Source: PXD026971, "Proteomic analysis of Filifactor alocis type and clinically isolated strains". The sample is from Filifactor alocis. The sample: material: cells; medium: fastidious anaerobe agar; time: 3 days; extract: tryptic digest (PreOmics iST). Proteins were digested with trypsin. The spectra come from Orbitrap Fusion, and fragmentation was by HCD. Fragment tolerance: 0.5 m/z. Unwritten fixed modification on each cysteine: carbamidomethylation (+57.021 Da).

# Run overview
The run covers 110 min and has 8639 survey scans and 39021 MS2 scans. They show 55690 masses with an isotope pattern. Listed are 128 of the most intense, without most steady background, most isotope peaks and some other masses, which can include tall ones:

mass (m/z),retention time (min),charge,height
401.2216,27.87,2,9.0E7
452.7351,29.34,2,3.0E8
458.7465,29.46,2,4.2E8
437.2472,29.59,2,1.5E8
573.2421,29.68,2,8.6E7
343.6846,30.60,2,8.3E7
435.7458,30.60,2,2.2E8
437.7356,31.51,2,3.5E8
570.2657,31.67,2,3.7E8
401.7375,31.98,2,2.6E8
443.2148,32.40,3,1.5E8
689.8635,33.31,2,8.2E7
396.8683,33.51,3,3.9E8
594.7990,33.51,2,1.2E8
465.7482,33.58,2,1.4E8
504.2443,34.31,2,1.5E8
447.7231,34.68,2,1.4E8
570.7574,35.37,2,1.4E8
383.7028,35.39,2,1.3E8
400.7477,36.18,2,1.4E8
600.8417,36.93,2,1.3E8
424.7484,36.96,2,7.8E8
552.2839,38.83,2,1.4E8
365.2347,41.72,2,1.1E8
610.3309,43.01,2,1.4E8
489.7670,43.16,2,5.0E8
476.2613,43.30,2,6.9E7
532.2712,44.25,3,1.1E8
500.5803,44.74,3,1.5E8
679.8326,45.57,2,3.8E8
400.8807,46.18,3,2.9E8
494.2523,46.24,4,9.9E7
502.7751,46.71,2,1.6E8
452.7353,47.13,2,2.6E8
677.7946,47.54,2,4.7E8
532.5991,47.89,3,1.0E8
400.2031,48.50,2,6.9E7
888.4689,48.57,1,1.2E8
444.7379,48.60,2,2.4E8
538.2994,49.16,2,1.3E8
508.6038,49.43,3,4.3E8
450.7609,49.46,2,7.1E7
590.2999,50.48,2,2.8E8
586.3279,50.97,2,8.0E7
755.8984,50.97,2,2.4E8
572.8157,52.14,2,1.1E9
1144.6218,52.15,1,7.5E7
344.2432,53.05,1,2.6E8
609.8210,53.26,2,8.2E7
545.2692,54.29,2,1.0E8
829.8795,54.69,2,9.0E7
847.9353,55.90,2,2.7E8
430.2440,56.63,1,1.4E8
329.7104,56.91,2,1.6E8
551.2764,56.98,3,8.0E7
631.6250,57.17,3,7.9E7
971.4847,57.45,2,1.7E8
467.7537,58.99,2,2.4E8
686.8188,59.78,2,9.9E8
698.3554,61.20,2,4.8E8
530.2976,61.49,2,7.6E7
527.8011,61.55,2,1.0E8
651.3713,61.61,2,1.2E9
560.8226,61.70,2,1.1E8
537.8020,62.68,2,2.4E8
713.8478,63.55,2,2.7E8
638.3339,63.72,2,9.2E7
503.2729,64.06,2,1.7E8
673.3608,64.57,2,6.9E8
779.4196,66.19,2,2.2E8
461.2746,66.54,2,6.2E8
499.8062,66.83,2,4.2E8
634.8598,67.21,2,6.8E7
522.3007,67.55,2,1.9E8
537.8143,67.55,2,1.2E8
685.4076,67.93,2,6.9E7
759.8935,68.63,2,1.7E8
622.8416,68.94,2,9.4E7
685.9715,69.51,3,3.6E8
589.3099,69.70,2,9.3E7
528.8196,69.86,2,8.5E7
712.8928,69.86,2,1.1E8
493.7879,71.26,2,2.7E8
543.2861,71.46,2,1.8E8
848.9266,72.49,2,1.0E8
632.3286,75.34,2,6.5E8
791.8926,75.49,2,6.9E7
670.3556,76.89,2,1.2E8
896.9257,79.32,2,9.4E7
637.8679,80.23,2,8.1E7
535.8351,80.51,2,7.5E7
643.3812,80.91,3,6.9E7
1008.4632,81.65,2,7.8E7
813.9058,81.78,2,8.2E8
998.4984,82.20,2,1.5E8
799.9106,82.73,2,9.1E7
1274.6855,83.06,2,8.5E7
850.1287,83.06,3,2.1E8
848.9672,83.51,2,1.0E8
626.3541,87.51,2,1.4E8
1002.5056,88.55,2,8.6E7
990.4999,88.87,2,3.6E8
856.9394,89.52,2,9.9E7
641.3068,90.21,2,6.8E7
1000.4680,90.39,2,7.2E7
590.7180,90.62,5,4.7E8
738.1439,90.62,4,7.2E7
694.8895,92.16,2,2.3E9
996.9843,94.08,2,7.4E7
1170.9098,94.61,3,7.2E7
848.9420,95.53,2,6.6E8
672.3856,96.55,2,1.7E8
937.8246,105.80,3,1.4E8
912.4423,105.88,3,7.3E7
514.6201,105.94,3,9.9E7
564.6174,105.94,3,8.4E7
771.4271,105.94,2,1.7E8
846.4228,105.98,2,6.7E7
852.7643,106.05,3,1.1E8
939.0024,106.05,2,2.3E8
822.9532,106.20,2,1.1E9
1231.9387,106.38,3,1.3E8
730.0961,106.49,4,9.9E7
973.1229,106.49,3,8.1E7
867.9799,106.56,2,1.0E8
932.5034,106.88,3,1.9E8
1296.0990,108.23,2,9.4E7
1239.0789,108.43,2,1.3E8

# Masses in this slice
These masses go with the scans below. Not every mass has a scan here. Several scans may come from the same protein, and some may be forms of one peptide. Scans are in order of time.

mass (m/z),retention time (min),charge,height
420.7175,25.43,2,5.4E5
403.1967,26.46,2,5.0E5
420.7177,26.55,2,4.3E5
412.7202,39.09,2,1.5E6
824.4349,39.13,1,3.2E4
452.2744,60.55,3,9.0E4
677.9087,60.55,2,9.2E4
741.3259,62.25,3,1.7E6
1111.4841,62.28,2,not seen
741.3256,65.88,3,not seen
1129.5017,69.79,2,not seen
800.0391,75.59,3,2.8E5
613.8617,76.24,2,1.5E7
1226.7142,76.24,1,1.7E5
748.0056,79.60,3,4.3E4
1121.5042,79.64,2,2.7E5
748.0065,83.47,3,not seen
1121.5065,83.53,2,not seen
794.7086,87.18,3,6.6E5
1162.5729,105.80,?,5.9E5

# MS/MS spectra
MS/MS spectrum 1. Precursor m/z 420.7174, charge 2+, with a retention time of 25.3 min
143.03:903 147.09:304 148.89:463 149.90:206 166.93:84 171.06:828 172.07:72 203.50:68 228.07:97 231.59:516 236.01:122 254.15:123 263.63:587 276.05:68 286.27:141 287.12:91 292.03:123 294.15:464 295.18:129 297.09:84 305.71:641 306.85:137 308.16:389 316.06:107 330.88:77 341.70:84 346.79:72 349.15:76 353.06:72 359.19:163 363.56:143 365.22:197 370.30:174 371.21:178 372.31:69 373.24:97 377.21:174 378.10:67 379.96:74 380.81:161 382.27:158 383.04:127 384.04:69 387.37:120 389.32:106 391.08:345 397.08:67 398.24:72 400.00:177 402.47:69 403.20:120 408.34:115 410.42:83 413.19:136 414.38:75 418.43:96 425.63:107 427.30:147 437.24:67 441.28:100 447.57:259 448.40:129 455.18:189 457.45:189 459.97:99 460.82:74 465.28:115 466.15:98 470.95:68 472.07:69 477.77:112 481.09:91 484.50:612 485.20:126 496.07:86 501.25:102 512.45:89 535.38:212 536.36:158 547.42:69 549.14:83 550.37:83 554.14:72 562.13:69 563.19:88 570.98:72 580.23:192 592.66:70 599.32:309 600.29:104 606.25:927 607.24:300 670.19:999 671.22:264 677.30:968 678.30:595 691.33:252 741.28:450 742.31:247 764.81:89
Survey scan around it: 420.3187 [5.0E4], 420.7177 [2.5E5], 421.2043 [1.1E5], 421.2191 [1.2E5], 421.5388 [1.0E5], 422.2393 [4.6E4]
Fragment ions: a2 143.03 | y1 147.09 | b2 171.06 | y2-H2O 276.05 | y2 294.15 | y3 365.22 | y5 599.32 | y5 M+1 600.29 | y6 670.19 | y6 M+1 671.22 | y7 741.28 | y7 M+1 742.31
Putative IDs:
#1 VAASM[+15.9949]AFK, probability 99%
Protein: Elongation factor G (fusA, D6GR12)

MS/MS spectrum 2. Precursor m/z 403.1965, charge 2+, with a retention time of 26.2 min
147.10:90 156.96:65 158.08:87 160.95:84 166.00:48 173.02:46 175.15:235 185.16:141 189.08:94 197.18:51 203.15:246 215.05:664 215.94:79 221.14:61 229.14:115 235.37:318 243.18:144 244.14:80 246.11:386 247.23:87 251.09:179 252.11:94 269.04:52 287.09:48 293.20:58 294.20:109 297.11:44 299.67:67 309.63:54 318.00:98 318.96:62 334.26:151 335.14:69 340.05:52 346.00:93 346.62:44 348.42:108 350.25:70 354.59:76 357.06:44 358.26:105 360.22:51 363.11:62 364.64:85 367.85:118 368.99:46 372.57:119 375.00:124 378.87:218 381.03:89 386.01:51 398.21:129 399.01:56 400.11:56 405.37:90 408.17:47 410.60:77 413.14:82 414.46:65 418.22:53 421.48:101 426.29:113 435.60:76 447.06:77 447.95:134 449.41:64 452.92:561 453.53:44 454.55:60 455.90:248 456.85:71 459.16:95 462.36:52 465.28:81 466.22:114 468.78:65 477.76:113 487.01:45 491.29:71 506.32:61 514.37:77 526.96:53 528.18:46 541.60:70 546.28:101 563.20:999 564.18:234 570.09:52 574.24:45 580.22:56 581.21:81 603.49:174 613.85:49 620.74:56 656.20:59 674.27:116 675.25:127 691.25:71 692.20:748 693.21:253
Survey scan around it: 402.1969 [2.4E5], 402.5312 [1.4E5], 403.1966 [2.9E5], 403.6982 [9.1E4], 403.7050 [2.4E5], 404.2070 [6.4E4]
Fragment ions: y1-NH3 158.08 | y1 175.15 | a2 215.05 | b2 243.18 | y2 246.11 | y3 375.00 | b4-H2O 413.14 | y5 563.20 | y5 M+1 564.18 | y6 692.20 | y6 M+1 693.21
Putative IDs:
#1 IEGMEAR, probability 95%
Protein: Elongation factor G (fusA, D6GR12)

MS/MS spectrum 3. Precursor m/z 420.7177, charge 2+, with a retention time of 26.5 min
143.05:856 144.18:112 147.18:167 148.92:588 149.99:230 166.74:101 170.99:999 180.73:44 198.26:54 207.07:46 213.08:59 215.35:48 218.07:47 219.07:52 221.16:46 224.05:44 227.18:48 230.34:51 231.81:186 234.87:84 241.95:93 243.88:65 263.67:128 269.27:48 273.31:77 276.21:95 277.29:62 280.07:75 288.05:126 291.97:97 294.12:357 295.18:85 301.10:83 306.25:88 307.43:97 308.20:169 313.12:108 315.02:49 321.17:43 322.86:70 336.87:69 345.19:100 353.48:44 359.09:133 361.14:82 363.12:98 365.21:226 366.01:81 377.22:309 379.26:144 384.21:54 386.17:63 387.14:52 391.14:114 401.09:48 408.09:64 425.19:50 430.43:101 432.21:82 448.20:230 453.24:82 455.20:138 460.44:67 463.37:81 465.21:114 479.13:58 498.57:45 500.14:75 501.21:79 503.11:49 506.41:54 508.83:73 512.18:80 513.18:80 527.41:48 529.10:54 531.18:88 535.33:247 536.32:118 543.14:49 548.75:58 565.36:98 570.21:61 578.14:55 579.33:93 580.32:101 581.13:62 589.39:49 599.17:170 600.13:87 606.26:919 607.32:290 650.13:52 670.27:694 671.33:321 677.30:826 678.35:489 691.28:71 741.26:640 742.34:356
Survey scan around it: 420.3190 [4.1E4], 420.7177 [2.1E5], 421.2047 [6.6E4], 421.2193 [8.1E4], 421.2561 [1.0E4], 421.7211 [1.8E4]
The same precursor as scan 1. Shared peaks include that scan's b2, y1, y2, y3, y5, y6 and y7.
Fragment ions: a2 143.05 | y1 147.18 | b2 170.99 | b3-H2O 224.05 | b3 241.95 | y2 294.12 | y3 365.21 | y3 M+1 366.01 | y4 512.18 | b6-H2O 529.10 | y5 599.17 | y5 M+1 600.13 | y6 670.27 | y6 M+1 671.33 | y7 741.26 | y7 M+1 742.34
Putative IDs:
#1 VAASM[+15.9949]AFK, probability 99%
Protein: Elongation factor G (fusA, D6GR12)

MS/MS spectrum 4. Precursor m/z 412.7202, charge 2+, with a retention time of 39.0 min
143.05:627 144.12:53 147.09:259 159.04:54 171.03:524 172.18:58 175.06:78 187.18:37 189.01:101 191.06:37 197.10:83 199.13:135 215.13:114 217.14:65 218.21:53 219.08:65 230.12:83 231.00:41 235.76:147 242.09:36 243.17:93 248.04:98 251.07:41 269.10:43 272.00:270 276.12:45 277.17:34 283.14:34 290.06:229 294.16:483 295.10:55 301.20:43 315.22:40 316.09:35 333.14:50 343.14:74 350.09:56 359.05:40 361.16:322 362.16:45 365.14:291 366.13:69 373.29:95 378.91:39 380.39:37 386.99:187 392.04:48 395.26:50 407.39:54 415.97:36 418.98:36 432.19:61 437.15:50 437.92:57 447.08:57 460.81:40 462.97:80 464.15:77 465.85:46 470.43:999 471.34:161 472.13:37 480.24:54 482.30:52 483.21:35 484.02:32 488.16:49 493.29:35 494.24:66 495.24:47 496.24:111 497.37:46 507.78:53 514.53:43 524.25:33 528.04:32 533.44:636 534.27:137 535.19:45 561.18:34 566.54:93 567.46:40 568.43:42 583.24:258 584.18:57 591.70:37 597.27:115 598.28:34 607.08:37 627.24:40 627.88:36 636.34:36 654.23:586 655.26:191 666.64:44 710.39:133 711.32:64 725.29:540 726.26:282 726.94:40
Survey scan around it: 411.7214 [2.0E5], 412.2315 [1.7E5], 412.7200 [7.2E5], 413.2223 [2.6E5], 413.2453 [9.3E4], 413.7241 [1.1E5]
Against scan 1, this peptide measures about 15.99 Da lighter. Recurring here: scan 1's b2, y1, y2 and y3. Moved by the same mass: that scan's y5 to 583.24, y6 to 654.23, y7 to 725.29.
Fragment ions: a2 143.05 | y1 147.09 | b2 171.03 | b3 242.09 | y2-H2O 276.12 | y2 294.16 | y3 365.14 | y3 M+1 366.13 | y4 496.24 | y4 M+1 497.37 | y5 583.24 | y5 M+1 584.18 | y6 654.23 | y6 M+1 655.26 | y7 725.29 | y7 M+1 726.26
Putative IDs:
#1 VAASMAFK, probability 99%
Protein: Elongation factor G (fusA, D6GR12)

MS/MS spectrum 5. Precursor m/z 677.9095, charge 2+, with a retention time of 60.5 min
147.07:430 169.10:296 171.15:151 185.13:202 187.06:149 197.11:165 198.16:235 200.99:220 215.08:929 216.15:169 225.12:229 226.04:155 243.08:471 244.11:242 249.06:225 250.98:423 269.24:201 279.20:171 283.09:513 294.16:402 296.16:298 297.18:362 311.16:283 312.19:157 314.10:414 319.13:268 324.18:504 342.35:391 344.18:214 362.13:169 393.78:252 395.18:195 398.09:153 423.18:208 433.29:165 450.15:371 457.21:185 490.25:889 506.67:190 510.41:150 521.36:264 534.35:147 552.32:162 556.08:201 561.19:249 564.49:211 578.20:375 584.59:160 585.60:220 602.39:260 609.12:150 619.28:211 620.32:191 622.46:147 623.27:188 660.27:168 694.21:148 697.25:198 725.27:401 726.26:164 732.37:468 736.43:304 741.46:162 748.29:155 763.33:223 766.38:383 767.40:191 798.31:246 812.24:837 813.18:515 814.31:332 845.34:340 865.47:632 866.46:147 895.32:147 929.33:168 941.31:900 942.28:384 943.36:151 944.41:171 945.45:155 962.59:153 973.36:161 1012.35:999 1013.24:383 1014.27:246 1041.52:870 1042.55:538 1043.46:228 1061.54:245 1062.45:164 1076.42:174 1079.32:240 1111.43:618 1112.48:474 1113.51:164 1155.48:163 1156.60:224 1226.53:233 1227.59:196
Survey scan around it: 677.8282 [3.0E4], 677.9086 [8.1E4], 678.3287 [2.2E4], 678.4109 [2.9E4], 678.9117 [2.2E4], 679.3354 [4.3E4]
Fragment ions: y1 147.07 | y2 294.16 | b3-H2O 296.16 | b3-NH3 297.18 | b3 314.10 | y7²⁺ 423.18 | y4 490.25 | y9²⁺ 521.36 | y10²⁺ 578.20 | y5 619.28 | b6 623.27 | y6 732.37 | b7 736.43 | y7 845.34 | b8 865.47 | b8 M+1 866.46 | y8 or b9-H2O 944.41 | b9 962.59 | y9 1041.52 | y9 M+1 1042.55 | b10 1061.54 | b10 M+1 1062.45 | y11 1226.53 | y11 M+1 1227.59
Putative IDs:
#1 KANPVLLEPVFK, probability 99%
Protein: Elongation factor G (fusA, D6GR12)

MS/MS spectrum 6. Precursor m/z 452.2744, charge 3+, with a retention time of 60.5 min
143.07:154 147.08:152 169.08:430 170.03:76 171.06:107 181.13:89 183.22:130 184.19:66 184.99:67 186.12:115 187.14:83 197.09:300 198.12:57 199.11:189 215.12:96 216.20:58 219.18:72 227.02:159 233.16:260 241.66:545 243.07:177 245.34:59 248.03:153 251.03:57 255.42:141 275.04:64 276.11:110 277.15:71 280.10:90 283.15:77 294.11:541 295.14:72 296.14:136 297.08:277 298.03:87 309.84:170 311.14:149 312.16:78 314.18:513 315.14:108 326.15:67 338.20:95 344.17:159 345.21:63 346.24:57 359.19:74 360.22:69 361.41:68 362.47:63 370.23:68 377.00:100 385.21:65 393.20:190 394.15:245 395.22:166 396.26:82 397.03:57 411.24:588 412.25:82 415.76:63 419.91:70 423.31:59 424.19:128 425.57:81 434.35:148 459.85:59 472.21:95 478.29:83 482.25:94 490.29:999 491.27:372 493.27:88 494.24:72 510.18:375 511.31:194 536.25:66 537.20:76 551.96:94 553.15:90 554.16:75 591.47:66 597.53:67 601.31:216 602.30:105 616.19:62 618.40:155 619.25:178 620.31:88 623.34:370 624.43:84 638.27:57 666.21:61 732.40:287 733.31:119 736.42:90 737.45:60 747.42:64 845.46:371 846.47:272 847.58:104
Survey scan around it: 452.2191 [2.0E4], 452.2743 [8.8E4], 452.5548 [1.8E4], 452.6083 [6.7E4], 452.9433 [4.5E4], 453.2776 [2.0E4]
Same neutral mass as scan 5, at another charge and at about the same time. Shared peaks include scan 5's b7, y1, y2, y4, y5, y6, y7 and y7²⁺.
Fragment ions: y1 147.08 | y3²⁺ 197.09 | y2-H2O 276.11 | y2 294.11 | b3-H2O 296.14 | b3-NH3 297.08 | b3 314.18 | y3 393.20 | b4-NH3 394.15 | b4 411.24 | b4 M+1 412.25 | y7²⁺ 423.31 | y4-H2O 472.21 | a5 or b9²⁺ 482.25 | y4 490.29 | y4 M+1 491.27 | b5-NH3 493.27 | b5 510.18 | y5-H2O 601.31 | y5 619.25 | y5 M+1 620.31 | b6 623.34 | b6 M+1 624.43 | y6 732.40 | y6 M+1 733.31 | b7 736.42 | y7 845.46
Putative IDs:
#1 KANPVLLEPVFK, probability 99%
Protein: Elongation factor G (fusA, D6GR12)

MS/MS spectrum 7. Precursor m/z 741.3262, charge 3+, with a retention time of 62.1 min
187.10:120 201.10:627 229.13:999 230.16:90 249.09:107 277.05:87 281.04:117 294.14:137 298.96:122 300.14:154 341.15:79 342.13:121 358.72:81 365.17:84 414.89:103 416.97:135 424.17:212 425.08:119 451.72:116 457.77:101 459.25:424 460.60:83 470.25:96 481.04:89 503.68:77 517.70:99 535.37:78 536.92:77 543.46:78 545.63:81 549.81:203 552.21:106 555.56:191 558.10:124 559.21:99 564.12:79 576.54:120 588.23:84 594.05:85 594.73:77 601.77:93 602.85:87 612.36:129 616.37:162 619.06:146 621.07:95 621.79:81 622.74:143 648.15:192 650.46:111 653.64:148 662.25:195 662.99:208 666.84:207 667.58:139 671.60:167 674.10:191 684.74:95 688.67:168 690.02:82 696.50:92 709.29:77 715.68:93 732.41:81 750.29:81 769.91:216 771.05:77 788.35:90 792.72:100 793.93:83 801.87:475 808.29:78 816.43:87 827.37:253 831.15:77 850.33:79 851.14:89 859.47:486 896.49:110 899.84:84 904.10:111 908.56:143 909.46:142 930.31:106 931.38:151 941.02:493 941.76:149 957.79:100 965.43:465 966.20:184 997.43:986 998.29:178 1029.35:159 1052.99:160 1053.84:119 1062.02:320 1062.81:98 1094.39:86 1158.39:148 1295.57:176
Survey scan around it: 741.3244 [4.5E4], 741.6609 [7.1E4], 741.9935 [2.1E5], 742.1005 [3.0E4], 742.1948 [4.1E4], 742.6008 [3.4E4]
Fragment ions: a2 201.10 | b2 229.13 | y2 294.14 | b3 342.13 | y3 365.17 | y14²⁺ 801.87 | y15-H2O²⁺ 850.33 | y15²⁺ 859.47 | y8 930.31 | y16²⁺ 941.02 | y17²⁺ 997.43 | y9 or b18-H2O²⁺ 1029.35 | y18²⁺ 1062.02 | y10 1158.39 | y11 1295.57
Putative IDs:
#1 VELYDGSYHEVDSSEM[+15.9949]AFK, probability 99%
Protein: Elongation factor G (fusA, D6GR12)

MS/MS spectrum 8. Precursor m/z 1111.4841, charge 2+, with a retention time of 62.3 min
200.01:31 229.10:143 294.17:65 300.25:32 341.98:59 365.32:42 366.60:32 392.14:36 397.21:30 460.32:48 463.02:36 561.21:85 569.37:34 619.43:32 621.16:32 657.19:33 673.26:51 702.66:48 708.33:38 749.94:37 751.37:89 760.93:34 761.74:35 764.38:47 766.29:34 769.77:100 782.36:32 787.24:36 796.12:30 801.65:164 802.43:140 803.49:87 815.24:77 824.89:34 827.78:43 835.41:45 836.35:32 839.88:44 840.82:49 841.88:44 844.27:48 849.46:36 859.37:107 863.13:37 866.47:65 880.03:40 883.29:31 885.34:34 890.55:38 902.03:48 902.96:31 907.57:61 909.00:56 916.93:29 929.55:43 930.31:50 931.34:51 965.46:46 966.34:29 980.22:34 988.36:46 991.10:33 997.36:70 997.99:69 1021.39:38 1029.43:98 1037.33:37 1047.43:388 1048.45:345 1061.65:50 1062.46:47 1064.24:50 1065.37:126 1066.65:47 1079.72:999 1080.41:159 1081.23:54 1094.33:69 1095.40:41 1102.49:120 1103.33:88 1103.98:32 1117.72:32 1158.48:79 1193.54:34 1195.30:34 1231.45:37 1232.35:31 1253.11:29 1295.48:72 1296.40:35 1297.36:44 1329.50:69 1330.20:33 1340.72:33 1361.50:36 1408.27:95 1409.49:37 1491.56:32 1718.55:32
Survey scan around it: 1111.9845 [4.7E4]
The same neutral mass as scan 7, in a different charge state and at about the same time. Recurring here: that scan's y2, y3, y8, y10, y11, y14²⁺, y15²⁺ and y17²⁺.
Fragment ions: b2 229.10 | y2 294.17 | y3 365.32 | b7 764.38 | y14²⁺ 801.65 | y7 815.24 | y15²⁺ 859.37 | y8 930.31 | y17²⁺ 997.36 | y9 1029.43 | b9-NH3 1047.43 | parent-H2O²⁺ 1102.49 | y10 1158.48 | b10 1193.54 | y11 1295.48 | y11 M+1 1296.40
Putative IDs:
#1 VELYDGSYHEVDSSEM[+15.9949]AFK, probability 99%
Protein: Elongation factor G (fusA, D6GR12)

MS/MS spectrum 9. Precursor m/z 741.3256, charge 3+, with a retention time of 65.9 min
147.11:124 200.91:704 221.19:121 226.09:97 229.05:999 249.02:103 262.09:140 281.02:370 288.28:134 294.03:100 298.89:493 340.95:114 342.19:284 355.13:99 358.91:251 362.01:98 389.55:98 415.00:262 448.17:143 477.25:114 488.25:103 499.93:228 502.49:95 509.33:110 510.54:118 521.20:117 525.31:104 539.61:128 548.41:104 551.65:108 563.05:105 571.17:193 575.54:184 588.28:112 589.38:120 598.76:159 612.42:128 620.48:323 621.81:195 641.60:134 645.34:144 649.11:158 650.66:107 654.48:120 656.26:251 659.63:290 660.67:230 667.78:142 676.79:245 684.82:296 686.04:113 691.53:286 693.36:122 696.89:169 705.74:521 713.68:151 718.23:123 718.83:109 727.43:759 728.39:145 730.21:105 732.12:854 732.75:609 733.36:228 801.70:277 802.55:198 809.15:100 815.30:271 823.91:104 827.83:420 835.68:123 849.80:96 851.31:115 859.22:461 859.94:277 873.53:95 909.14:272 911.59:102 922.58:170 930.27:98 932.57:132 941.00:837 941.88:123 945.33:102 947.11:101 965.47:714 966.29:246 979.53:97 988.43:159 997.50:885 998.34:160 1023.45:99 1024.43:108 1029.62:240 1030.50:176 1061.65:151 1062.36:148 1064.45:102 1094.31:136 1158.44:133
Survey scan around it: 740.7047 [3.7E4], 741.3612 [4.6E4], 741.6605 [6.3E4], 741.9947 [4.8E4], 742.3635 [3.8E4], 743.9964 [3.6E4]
The same neutral mass as scan 8, at another charge, but 4 min later. Shared peaks include scan 8's b2, y2, y7, y8, y10, y15²⁺ and y17²⁺.
Fragment ions: y1 147.11 | a2 200.91 | b2 229.05 | y2 294.03 | b3 342.19 | b5 620.48 | y7 815.30 | y15²⁺ 859.22 | y8 930.27 | y16²⁺ 941.00 | y17²⁺ 997.50 | y9 or b18-H2O²⁺ 1029.62 | b9 1064.45 | y10 1158.44
Putative IDs:
#1 VELYDGSYHEVDSSEM[+15.9949]AFK, probability 99%
Protein: Elongation factor G (fusA, D6GR12)

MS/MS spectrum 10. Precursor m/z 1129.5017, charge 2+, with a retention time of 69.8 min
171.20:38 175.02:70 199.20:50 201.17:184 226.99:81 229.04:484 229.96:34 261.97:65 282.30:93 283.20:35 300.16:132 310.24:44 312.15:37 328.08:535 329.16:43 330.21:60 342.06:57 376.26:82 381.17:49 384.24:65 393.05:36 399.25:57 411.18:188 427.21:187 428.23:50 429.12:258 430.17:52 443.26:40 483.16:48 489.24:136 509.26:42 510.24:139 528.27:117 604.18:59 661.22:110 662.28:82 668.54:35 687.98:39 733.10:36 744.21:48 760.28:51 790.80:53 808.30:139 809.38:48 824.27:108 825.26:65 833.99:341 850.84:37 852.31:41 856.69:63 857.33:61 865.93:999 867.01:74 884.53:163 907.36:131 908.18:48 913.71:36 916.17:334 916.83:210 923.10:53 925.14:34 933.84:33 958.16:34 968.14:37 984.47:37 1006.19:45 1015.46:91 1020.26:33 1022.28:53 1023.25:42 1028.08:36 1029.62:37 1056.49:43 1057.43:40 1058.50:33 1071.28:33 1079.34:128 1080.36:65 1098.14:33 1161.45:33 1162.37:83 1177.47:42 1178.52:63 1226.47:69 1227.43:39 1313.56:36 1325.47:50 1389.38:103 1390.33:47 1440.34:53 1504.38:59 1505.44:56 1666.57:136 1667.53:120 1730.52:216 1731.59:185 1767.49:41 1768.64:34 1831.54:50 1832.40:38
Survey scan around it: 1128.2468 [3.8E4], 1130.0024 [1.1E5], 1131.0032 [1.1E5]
Fragment ions: y1 175.02 | a2 201.17 | b2 229.04 | y2 261.97 | a3 300.16 | b3-H2O 310.24 | b3 328.08 | y3 376.26 | a4 399.25 | b4 427.21 | b4 M+1 428.23 | y4 489.24 | b5-H2O 510.24 | b5 528.27 | y5 604.18 | y6 661.22 | y7 808.30 | y7 M+1 809.38 | y15²⁺ 865.93 | y8 907.36 | y8 M+1 908.18 | y16²⁺ 916.17 | y18²⁺ 1015.46 | y9 1022.28 | y9 M+1 1023.25 | y10 1079.34 | y10 M+1 1080.36 | b10-H2O 1161.45 | y11 1226.47 | y11 M+1 1227.43 | y12 1389.38 | y12 M+1 1390.33 | y15 1730.52 | y15 M+1 1731.59
Putative IDs:
#1 VEVVTPEDYM[+15.9949]GDVM[+15.9949]GDLNSR, probability 99%
Protein: Elongation factor G (fusA, D6GR12)

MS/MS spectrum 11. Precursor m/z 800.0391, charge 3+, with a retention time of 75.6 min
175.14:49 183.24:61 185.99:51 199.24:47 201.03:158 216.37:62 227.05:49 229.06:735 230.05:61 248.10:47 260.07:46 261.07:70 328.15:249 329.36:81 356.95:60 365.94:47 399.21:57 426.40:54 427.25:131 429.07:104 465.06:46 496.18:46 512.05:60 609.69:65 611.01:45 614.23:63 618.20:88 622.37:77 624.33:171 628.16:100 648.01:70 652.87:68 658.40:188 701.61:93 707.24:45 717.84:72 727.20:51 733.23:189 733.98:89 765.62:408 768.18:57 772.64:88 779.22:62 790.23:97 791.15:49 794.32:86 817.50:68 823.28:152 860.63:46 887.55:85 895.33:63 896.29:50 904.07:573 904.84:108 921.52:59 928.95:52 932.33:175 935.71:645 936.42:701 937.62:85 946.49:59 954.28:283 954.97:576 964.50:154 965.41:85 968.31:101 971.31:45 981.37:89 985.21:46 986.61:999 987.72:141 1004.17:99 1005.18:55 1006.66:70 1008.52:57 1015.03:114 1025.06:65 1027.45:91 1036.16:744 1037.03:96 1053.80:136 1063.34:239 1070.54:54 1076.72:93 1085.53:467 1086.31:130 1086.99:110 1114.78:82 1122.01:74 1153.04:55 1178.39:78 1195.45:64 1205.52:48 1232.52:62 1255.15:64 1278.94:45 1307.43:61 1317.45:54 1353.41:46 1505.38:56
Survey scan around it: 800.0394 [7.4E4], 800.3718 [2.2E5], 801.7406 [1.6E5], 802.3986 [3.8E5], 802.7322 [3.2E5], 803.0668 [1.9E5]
Against scan 10, this peptide measures about 140.11 Da heavier. Shared peaks include scan 10's b2, b3, b4 and y1. Moved by the same mass, divided by the ion's charge: that scan's y15²⁺ to 935.71 (y16²⁺ here), y16²⁺ to 986.61 (y17²⁺ here), y18²⁺ to 1085.53 (y19²⁺ here).
Fragment ions: y1 175.14 | a2 201.03 | b2 229.06 | b3 328.15 | a4 399.21 | b4 427.25 | y11²⁺ 618.20 | y16³⁺ 624.33 | b13²⁺ 717.84 | y13²⁺ 765.62 | parent-H2O³⁺ 794.32 | y7 817.50 | y14²⁺ 823.28 | y15²⁺ 887.55 | y16²⁺ 935.71 | y8-H2O 946.49 | y8 964.50 | y8 M+1 965.41 | y17²⁺ 986.61 | y18-NH3²⁺ or y18-H2O²⁺ 1027.45 | y18²⁺ 1036.16 | y19²⁺ 1085.53
Putative IDs:
#1 VEVVTPEDYMGDVM[+15.9949]GDLNSRR, probability 98%
Protein: Elongation factor G (fusA, D6GR12)

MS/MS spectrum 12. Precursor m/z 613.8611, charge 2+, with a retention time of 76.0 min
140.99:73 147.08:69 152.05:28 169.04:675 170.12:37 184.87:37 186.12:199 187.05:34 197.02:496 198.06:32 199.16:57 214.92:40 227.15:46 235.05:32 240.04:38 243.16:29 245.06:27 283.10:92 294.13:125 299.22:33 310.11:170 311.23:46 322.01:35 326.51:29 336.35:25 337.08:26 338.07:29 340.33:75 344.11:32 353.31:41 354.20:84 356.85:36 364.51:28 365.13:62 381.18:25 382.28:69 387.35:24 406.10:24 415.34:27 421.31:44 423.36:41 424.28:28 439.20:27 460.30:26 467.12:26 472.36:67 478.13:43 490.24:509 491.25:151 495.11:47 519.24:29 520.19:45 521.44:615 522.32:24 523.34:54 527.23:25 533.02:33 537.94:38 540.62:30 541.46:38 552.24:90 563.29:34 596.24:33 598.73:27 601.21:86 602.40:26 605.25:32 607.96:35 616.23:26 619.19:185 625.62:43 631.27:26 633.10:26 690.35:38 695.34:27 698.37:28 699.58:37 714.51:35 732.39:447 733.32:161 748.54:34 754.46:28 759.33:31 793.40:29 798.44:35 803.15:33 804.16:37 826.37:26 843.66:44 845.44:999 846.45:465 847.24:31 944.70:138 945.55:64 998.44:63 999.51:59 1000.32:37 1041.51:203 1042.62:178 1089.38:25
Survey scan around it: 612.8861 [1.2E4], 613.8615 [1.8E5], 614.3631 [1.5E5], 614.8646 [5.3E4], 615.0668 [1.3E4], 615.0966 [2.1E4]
Relative to scan 6, this peptide measures about 128.09 Da lighter. Recurring here: that scan's y1, y2, y4, y5, y6 and y7. Moved by the same mass: that scan's b3 to 186.12 (b2 here), b4 to 283.10 (b3 here).
Fragment ions: y1 147.08 | b2-NH3 169.04 | b2 186.12 | b3 283.10 | y2 294.13 | y5²⁺ 310.11 | a4 354.20 | b4-NH3 365.13 | y4 490.24 | y4 M+1 491.25 | y9²⁺ 521.44 | y5-H2O 601.21 | y5-H2O M+1 602.40 | y5 619.19 | y6 732.39 | y6 M+1 733.32 | y7 845.44 | y7 M+1 846.45 | y8 944.70 | y8 M+1 945.55 | y9 1041.51
Putative IDs:
#1 ANPVLLEPVFK, probability 99%
Protein: Elongation factor G (fusA, D6GR12)

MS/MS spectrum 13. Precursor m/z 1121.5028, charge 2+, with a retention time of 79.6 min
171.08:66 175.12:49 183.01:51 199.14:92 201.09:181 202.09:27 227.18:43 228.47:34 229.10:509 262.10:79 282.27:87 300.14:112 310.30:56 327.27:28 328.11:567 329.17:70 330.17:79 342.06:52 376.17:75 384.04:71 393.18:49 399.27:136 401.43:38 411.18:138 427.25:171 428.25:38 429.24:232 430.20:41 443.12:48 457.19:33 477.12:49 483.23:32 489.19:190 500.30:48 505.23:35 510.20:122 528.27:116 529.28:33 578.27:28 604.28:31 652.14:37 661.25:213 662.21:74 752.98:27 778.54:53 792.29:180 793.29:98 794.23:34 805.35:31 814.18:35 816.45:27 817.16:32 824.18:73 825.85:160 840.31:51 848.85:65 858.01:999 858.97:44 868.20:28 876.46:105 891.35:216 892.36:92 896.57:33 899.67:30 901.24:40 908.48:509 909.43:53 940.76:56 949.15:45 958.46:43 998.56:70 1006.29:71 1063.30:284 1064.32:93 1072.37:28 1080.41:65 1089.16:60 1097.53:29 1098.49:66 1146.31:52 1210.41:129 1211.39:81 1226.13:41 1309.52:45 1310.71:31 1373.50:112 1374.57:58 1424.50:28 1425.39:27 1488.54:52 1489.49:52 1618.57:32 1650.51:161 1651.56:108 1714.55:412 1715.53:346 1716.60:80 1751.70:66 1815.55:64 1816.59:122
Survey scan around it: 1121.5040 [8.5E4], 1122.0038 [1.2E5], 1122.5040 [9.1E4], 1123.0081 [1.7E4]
Relative to scan 10, the neutral mass is about 16.00 Da lighter. Recurring here: that scan's b4, b5, y1, y2, y3, y4, y5 and y6. Moved by the same mass: that scan's y7 to 792.29, y8 to 891.35, y9 to 1006.29, y10 to 1063.30, y11 to 1210.41.
Fragment ions: y1 175.12 | a2 201.09 | b2 229.10 | y2 262.10 | a3 300.14 | b3 328.11 | y3 376.17 | a4 399.27 | b4 427.25 | b4 M+1 428.25 | y4 489.19 | a5 500.30 | b5-H2O 510.20 | b5 528.27 | b5 M+1 529.28 | y5 604.28 | y6 661.25 | y6 M+1 662.21 | y7 792.29 | y7 M+1 793.29 | y15²⁺ 858.01 | y8 891.35 | y8 M+1 892.36 | y16²⁺ 908.48 | y9 1006.29 | y10 1063.30 | y10 M+1 1064.32 | y11 1210.41 | y11 M+1 1211.39 | y12 1373.50 | y12 M+1 1374.57 | y13 1488.54 | y13 M+1 1489.49 | y15 1714.55 | y15 M+1 1715.53
Putative IDs:
#1 VEVVTPEDYM[+15.9949]GDVMGDLNSR, probability 99%
Protein: Elongation factor G (fusA, D6GR12)

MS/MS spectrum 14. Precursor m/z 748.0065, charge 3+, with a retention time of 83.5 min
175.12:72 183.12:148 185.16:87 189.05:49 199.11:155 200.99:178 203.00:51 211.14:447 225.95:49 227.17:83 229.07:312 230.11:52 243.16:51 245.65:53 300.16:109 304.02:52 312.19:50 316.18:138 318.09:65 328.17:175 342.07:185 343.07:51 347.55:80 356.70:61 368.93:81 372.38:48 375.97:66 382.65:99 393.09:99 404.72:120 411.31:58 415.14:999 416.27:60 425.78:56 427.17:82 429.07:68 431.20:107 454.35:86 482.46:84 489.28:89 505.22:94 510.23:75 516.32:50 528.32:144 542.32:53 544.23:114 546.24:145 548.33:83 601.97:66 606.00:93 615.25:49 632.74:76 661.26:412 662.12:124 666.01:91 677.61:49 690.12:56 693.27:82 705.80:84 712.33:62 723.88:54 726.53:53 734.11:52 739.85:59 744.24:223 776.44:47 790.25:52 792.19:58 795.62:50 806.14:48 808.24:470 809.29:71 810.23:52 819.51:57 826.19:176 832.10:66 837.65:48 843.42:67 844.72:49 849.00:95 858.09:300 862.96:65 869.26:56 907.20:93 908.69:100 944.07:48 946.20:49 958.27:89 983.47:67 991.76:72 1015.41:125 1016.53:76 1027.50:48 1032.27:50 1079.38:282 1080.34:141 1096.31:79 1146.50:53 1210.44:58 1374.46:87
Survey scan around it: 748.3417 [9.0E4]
The same neutral mass as scan 13, in a different charge state, but 4 min later. A modification may sit on another residue here, which would move the fragments between the two sites. Recurring here: scan 13's b4, b5, y1, y4, y6, y11, y15²⁺ and y16²⁺.
Fragment ions: y1 175.12 | a2 200.99 | b2-H2O 211.14 | b2 229.07 | a3 300.16 | b3 328.17 | y7²⁺ 404.72 | b4 427.17 | y8²⁺ 454.35 | y4 489.28 | b5-H2O 510.23 | b5 528.32 | y11²⁺ 606.00 | y6 661.26 | y6 M+1 662.12 | y7 808.24 | y15-H2O²⁺ 849.00 | y15²⁺ 858.09 | y16²⁺ 908.69 | y17²⁺ 958.27 | y10 1079.38 | y10 M+1 1080.34 | y11 1210.44
Putative IDs:
#1 VEVVTPEDYMGDVM[+15.9949]GDLNSR, probability 99%
Protein: Elongation factor G (fusA, D6GR12)

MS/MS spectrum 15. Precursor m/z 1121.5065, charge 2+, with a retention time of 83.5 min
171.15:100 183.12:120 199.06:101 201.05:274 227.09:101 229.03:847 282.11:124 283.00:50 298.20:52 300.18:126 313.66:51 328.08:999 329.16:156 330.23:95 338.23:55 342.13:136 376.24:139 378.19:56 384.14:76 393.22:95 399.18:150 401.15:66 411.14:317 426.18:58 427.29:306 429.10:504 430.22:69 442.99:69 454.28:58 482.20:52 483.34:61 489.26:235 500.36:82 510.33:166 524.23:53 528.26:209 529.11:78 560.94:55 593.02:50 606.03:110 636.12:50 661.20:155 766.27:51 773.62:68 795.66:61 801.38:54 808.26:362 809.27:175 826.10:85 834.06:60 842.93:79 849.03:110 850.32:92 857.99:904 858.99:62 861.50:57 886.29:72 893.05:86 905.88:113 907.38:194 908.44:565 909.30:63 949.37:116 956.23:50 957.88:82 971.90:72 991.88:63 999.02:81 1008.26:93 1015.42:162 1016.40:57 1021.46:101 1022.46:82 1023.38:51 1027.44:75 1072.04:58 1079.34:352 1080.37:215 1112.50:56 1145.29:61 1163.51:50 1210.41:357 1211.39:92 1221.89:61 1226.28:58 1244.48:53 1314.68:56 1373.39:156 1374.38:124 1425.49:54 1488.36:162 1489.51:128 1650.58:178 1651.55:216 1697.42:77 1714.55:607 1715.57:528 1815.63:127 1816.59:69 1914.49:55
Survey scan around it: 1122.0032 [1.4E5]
The same neutral mass as scan 14, in a different charge state and at about the same time. The peaks in common include that scan's y4, y6, y7, y10, y11, y15²⁺, y16²⁺ and y17²⁺.
Fragment ions: a2 201.05 | b2 229.03 | a3 300.18 | b3 328.08 | y3 376.24 | a4 399.18 | b4 427.29 | y4 489.26 | b5-H2O 510.33 | b5 528.26 | b5 M+1 529.11 | y6 661.20 | y7 808.26 | y15²⁺ 857.99 | y8 907.38 | y16²⁺ 908.44 | y17²⁺ 957.88 | y19²⁺ 1072.04 | y10 1079.34 | y10 M+1 1080.37 | parent-H2O²⁺ 1112.50 | b10-H2O 1145.29 | b10 1163.51 | y11 1210.41 | y11 M+1 1211.39 | y12 1373.39 | y12 M+1 1374.38 | y15 1714.55 | y15 M+1 1715.57 | y16 1815.63 | y16 M+1 1816.59
Putative IDs:
#1 VEVVTPEDYMGDVM[+15.9949]GDLNSR, probability 99%
Protein: Elongation factor G (fusA, D6GR12)

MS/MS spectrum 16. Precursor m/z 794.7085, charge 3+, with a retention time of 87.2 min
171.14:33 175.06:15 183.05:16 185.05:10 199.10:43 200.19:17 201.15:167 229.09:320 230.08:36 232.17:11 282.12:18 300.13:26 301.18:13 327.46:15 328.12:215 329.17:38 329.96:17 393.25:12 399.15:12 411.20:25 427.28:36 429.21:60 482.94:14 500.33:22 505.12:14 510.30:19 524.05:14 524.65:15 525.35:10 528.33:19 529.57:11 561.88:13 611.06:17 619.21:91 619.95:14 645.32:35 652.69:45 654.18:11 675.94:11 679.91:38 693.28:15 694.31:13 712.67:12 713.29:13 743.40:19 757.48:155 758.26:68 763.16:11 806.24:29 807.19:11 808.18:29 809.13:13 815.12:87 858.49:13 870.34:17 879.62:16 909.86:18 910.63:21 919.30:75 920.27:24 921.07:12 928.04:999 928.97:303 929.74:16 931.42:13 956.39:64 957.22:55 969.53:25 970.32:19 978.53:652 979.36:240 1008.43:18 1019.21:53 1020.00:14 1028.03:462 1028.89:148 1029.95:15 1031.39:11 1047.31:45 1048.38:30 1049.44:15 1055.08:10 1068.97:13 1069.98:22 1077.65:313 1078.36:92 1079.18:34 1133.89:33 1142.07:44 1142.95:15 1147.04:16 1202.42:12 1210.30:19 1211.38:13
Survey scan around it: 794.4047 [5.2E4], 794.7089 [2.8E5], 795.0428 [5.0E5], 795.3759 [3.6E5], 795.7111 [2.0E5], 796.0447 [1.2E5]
Against scan 11, the neutral mass is about 15.99 Da lighter. The peaks in common include scan 11's b2, b3 and b4. Shifted by that mass, divided by the ion's charge: that scan's y13²⁺ to 757.48, y14²⁺ to 815.12, y16²⁺ to 928.04, y16³⁺ to 619.21, y17²⁺ to 978.53.
Fragment ions: a2 201.15 | b2 229.09 | a3 300.13 | b3 328.12 | b4 427.28 | a5 500.33 | y16³⁺ 619.21 | y5 645.32 | y17³⁺ 652.69 | y13²⁺ 757.48 | y14²⁺ 815.12 | y16²⁺ 928.04 | y17-H2O²⁺ 969.53 | y17²⁺ 978.53 | y18²⁺ 1028.03 | y9 1047.31 | y9 M+1 1048.38 | y19²⁺ 1077.65 | y20²⁺ 1142.07
Putative IDs:
#1 VEVVTPEDYMGDVMGDLNSRR, probability 99%
Protein: Elongation factor G (fusA, D6GR12)

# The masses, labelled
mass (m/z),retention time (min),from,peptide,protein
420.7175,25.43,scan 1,VAASM[+15.9949]AFK,fusA
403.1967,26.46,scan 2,IEGMEAR,fusA
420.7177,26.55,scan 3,VAASM[+15.9949]AFK,fusA
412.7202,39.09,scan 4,VAASMAFK,fusA
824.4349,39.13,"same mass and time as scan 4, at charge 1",VAASMAFK,fusA
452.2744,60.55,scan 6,KANPVLLEPVFK,fusA
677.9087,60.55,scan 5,KANPVLLEPVFK,fusA
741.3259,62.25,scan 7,VELYDGSYHEVDSSEM[+15.9949]AFK,fusA
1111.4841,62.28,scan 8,VELYDGSYHEVDSSEM[+15.9949]AFK,fusA
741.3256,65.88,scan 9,VELYDGSYHEVDSSEM[+15.9949]AFK,fusA
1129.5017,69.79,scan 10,VEVVTPEDYM[+15.9949]GDVM[+15.9949]GDLNSR,fusA
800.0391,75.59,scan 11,VEVVTPEDYMGDVM[+15.9949]GDLNSRR,fusA
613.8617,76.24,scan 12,ANPVLLEPVFK,fusA
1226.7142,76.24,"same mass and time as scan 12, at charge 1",ANPVLLEPVFK,fusA
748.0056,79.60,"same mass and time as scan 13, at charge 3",VEVVTPEDYM[+15.9949]GDVMGDLNSR,fusA
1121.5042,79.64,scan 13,VEVVTPEDYM[+15.9949]GDVMGDLNSR,fusA
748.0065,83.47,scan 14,VEVVTPEDYMGDVM[+15.9949]GDLNSR,fusA
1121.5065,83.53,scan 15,VEVVTPEDYMGDVM[+15.9949]GDLNSR,fusA
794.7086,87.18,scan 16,VEVVTPEDYMGDVMGDLNSRR,fusA
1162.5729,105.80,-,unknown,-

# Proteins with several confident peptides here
- Scans 1, 2, 3, 4, 5, 6, 7, 8, 9, 10, 11, 12, 13, 14, 15 and 16: 7 peptides of Elongation factor G (fusA, D6GR12). These scans cover residues 562-588, 593-625 and 628-634 of its 690 residues.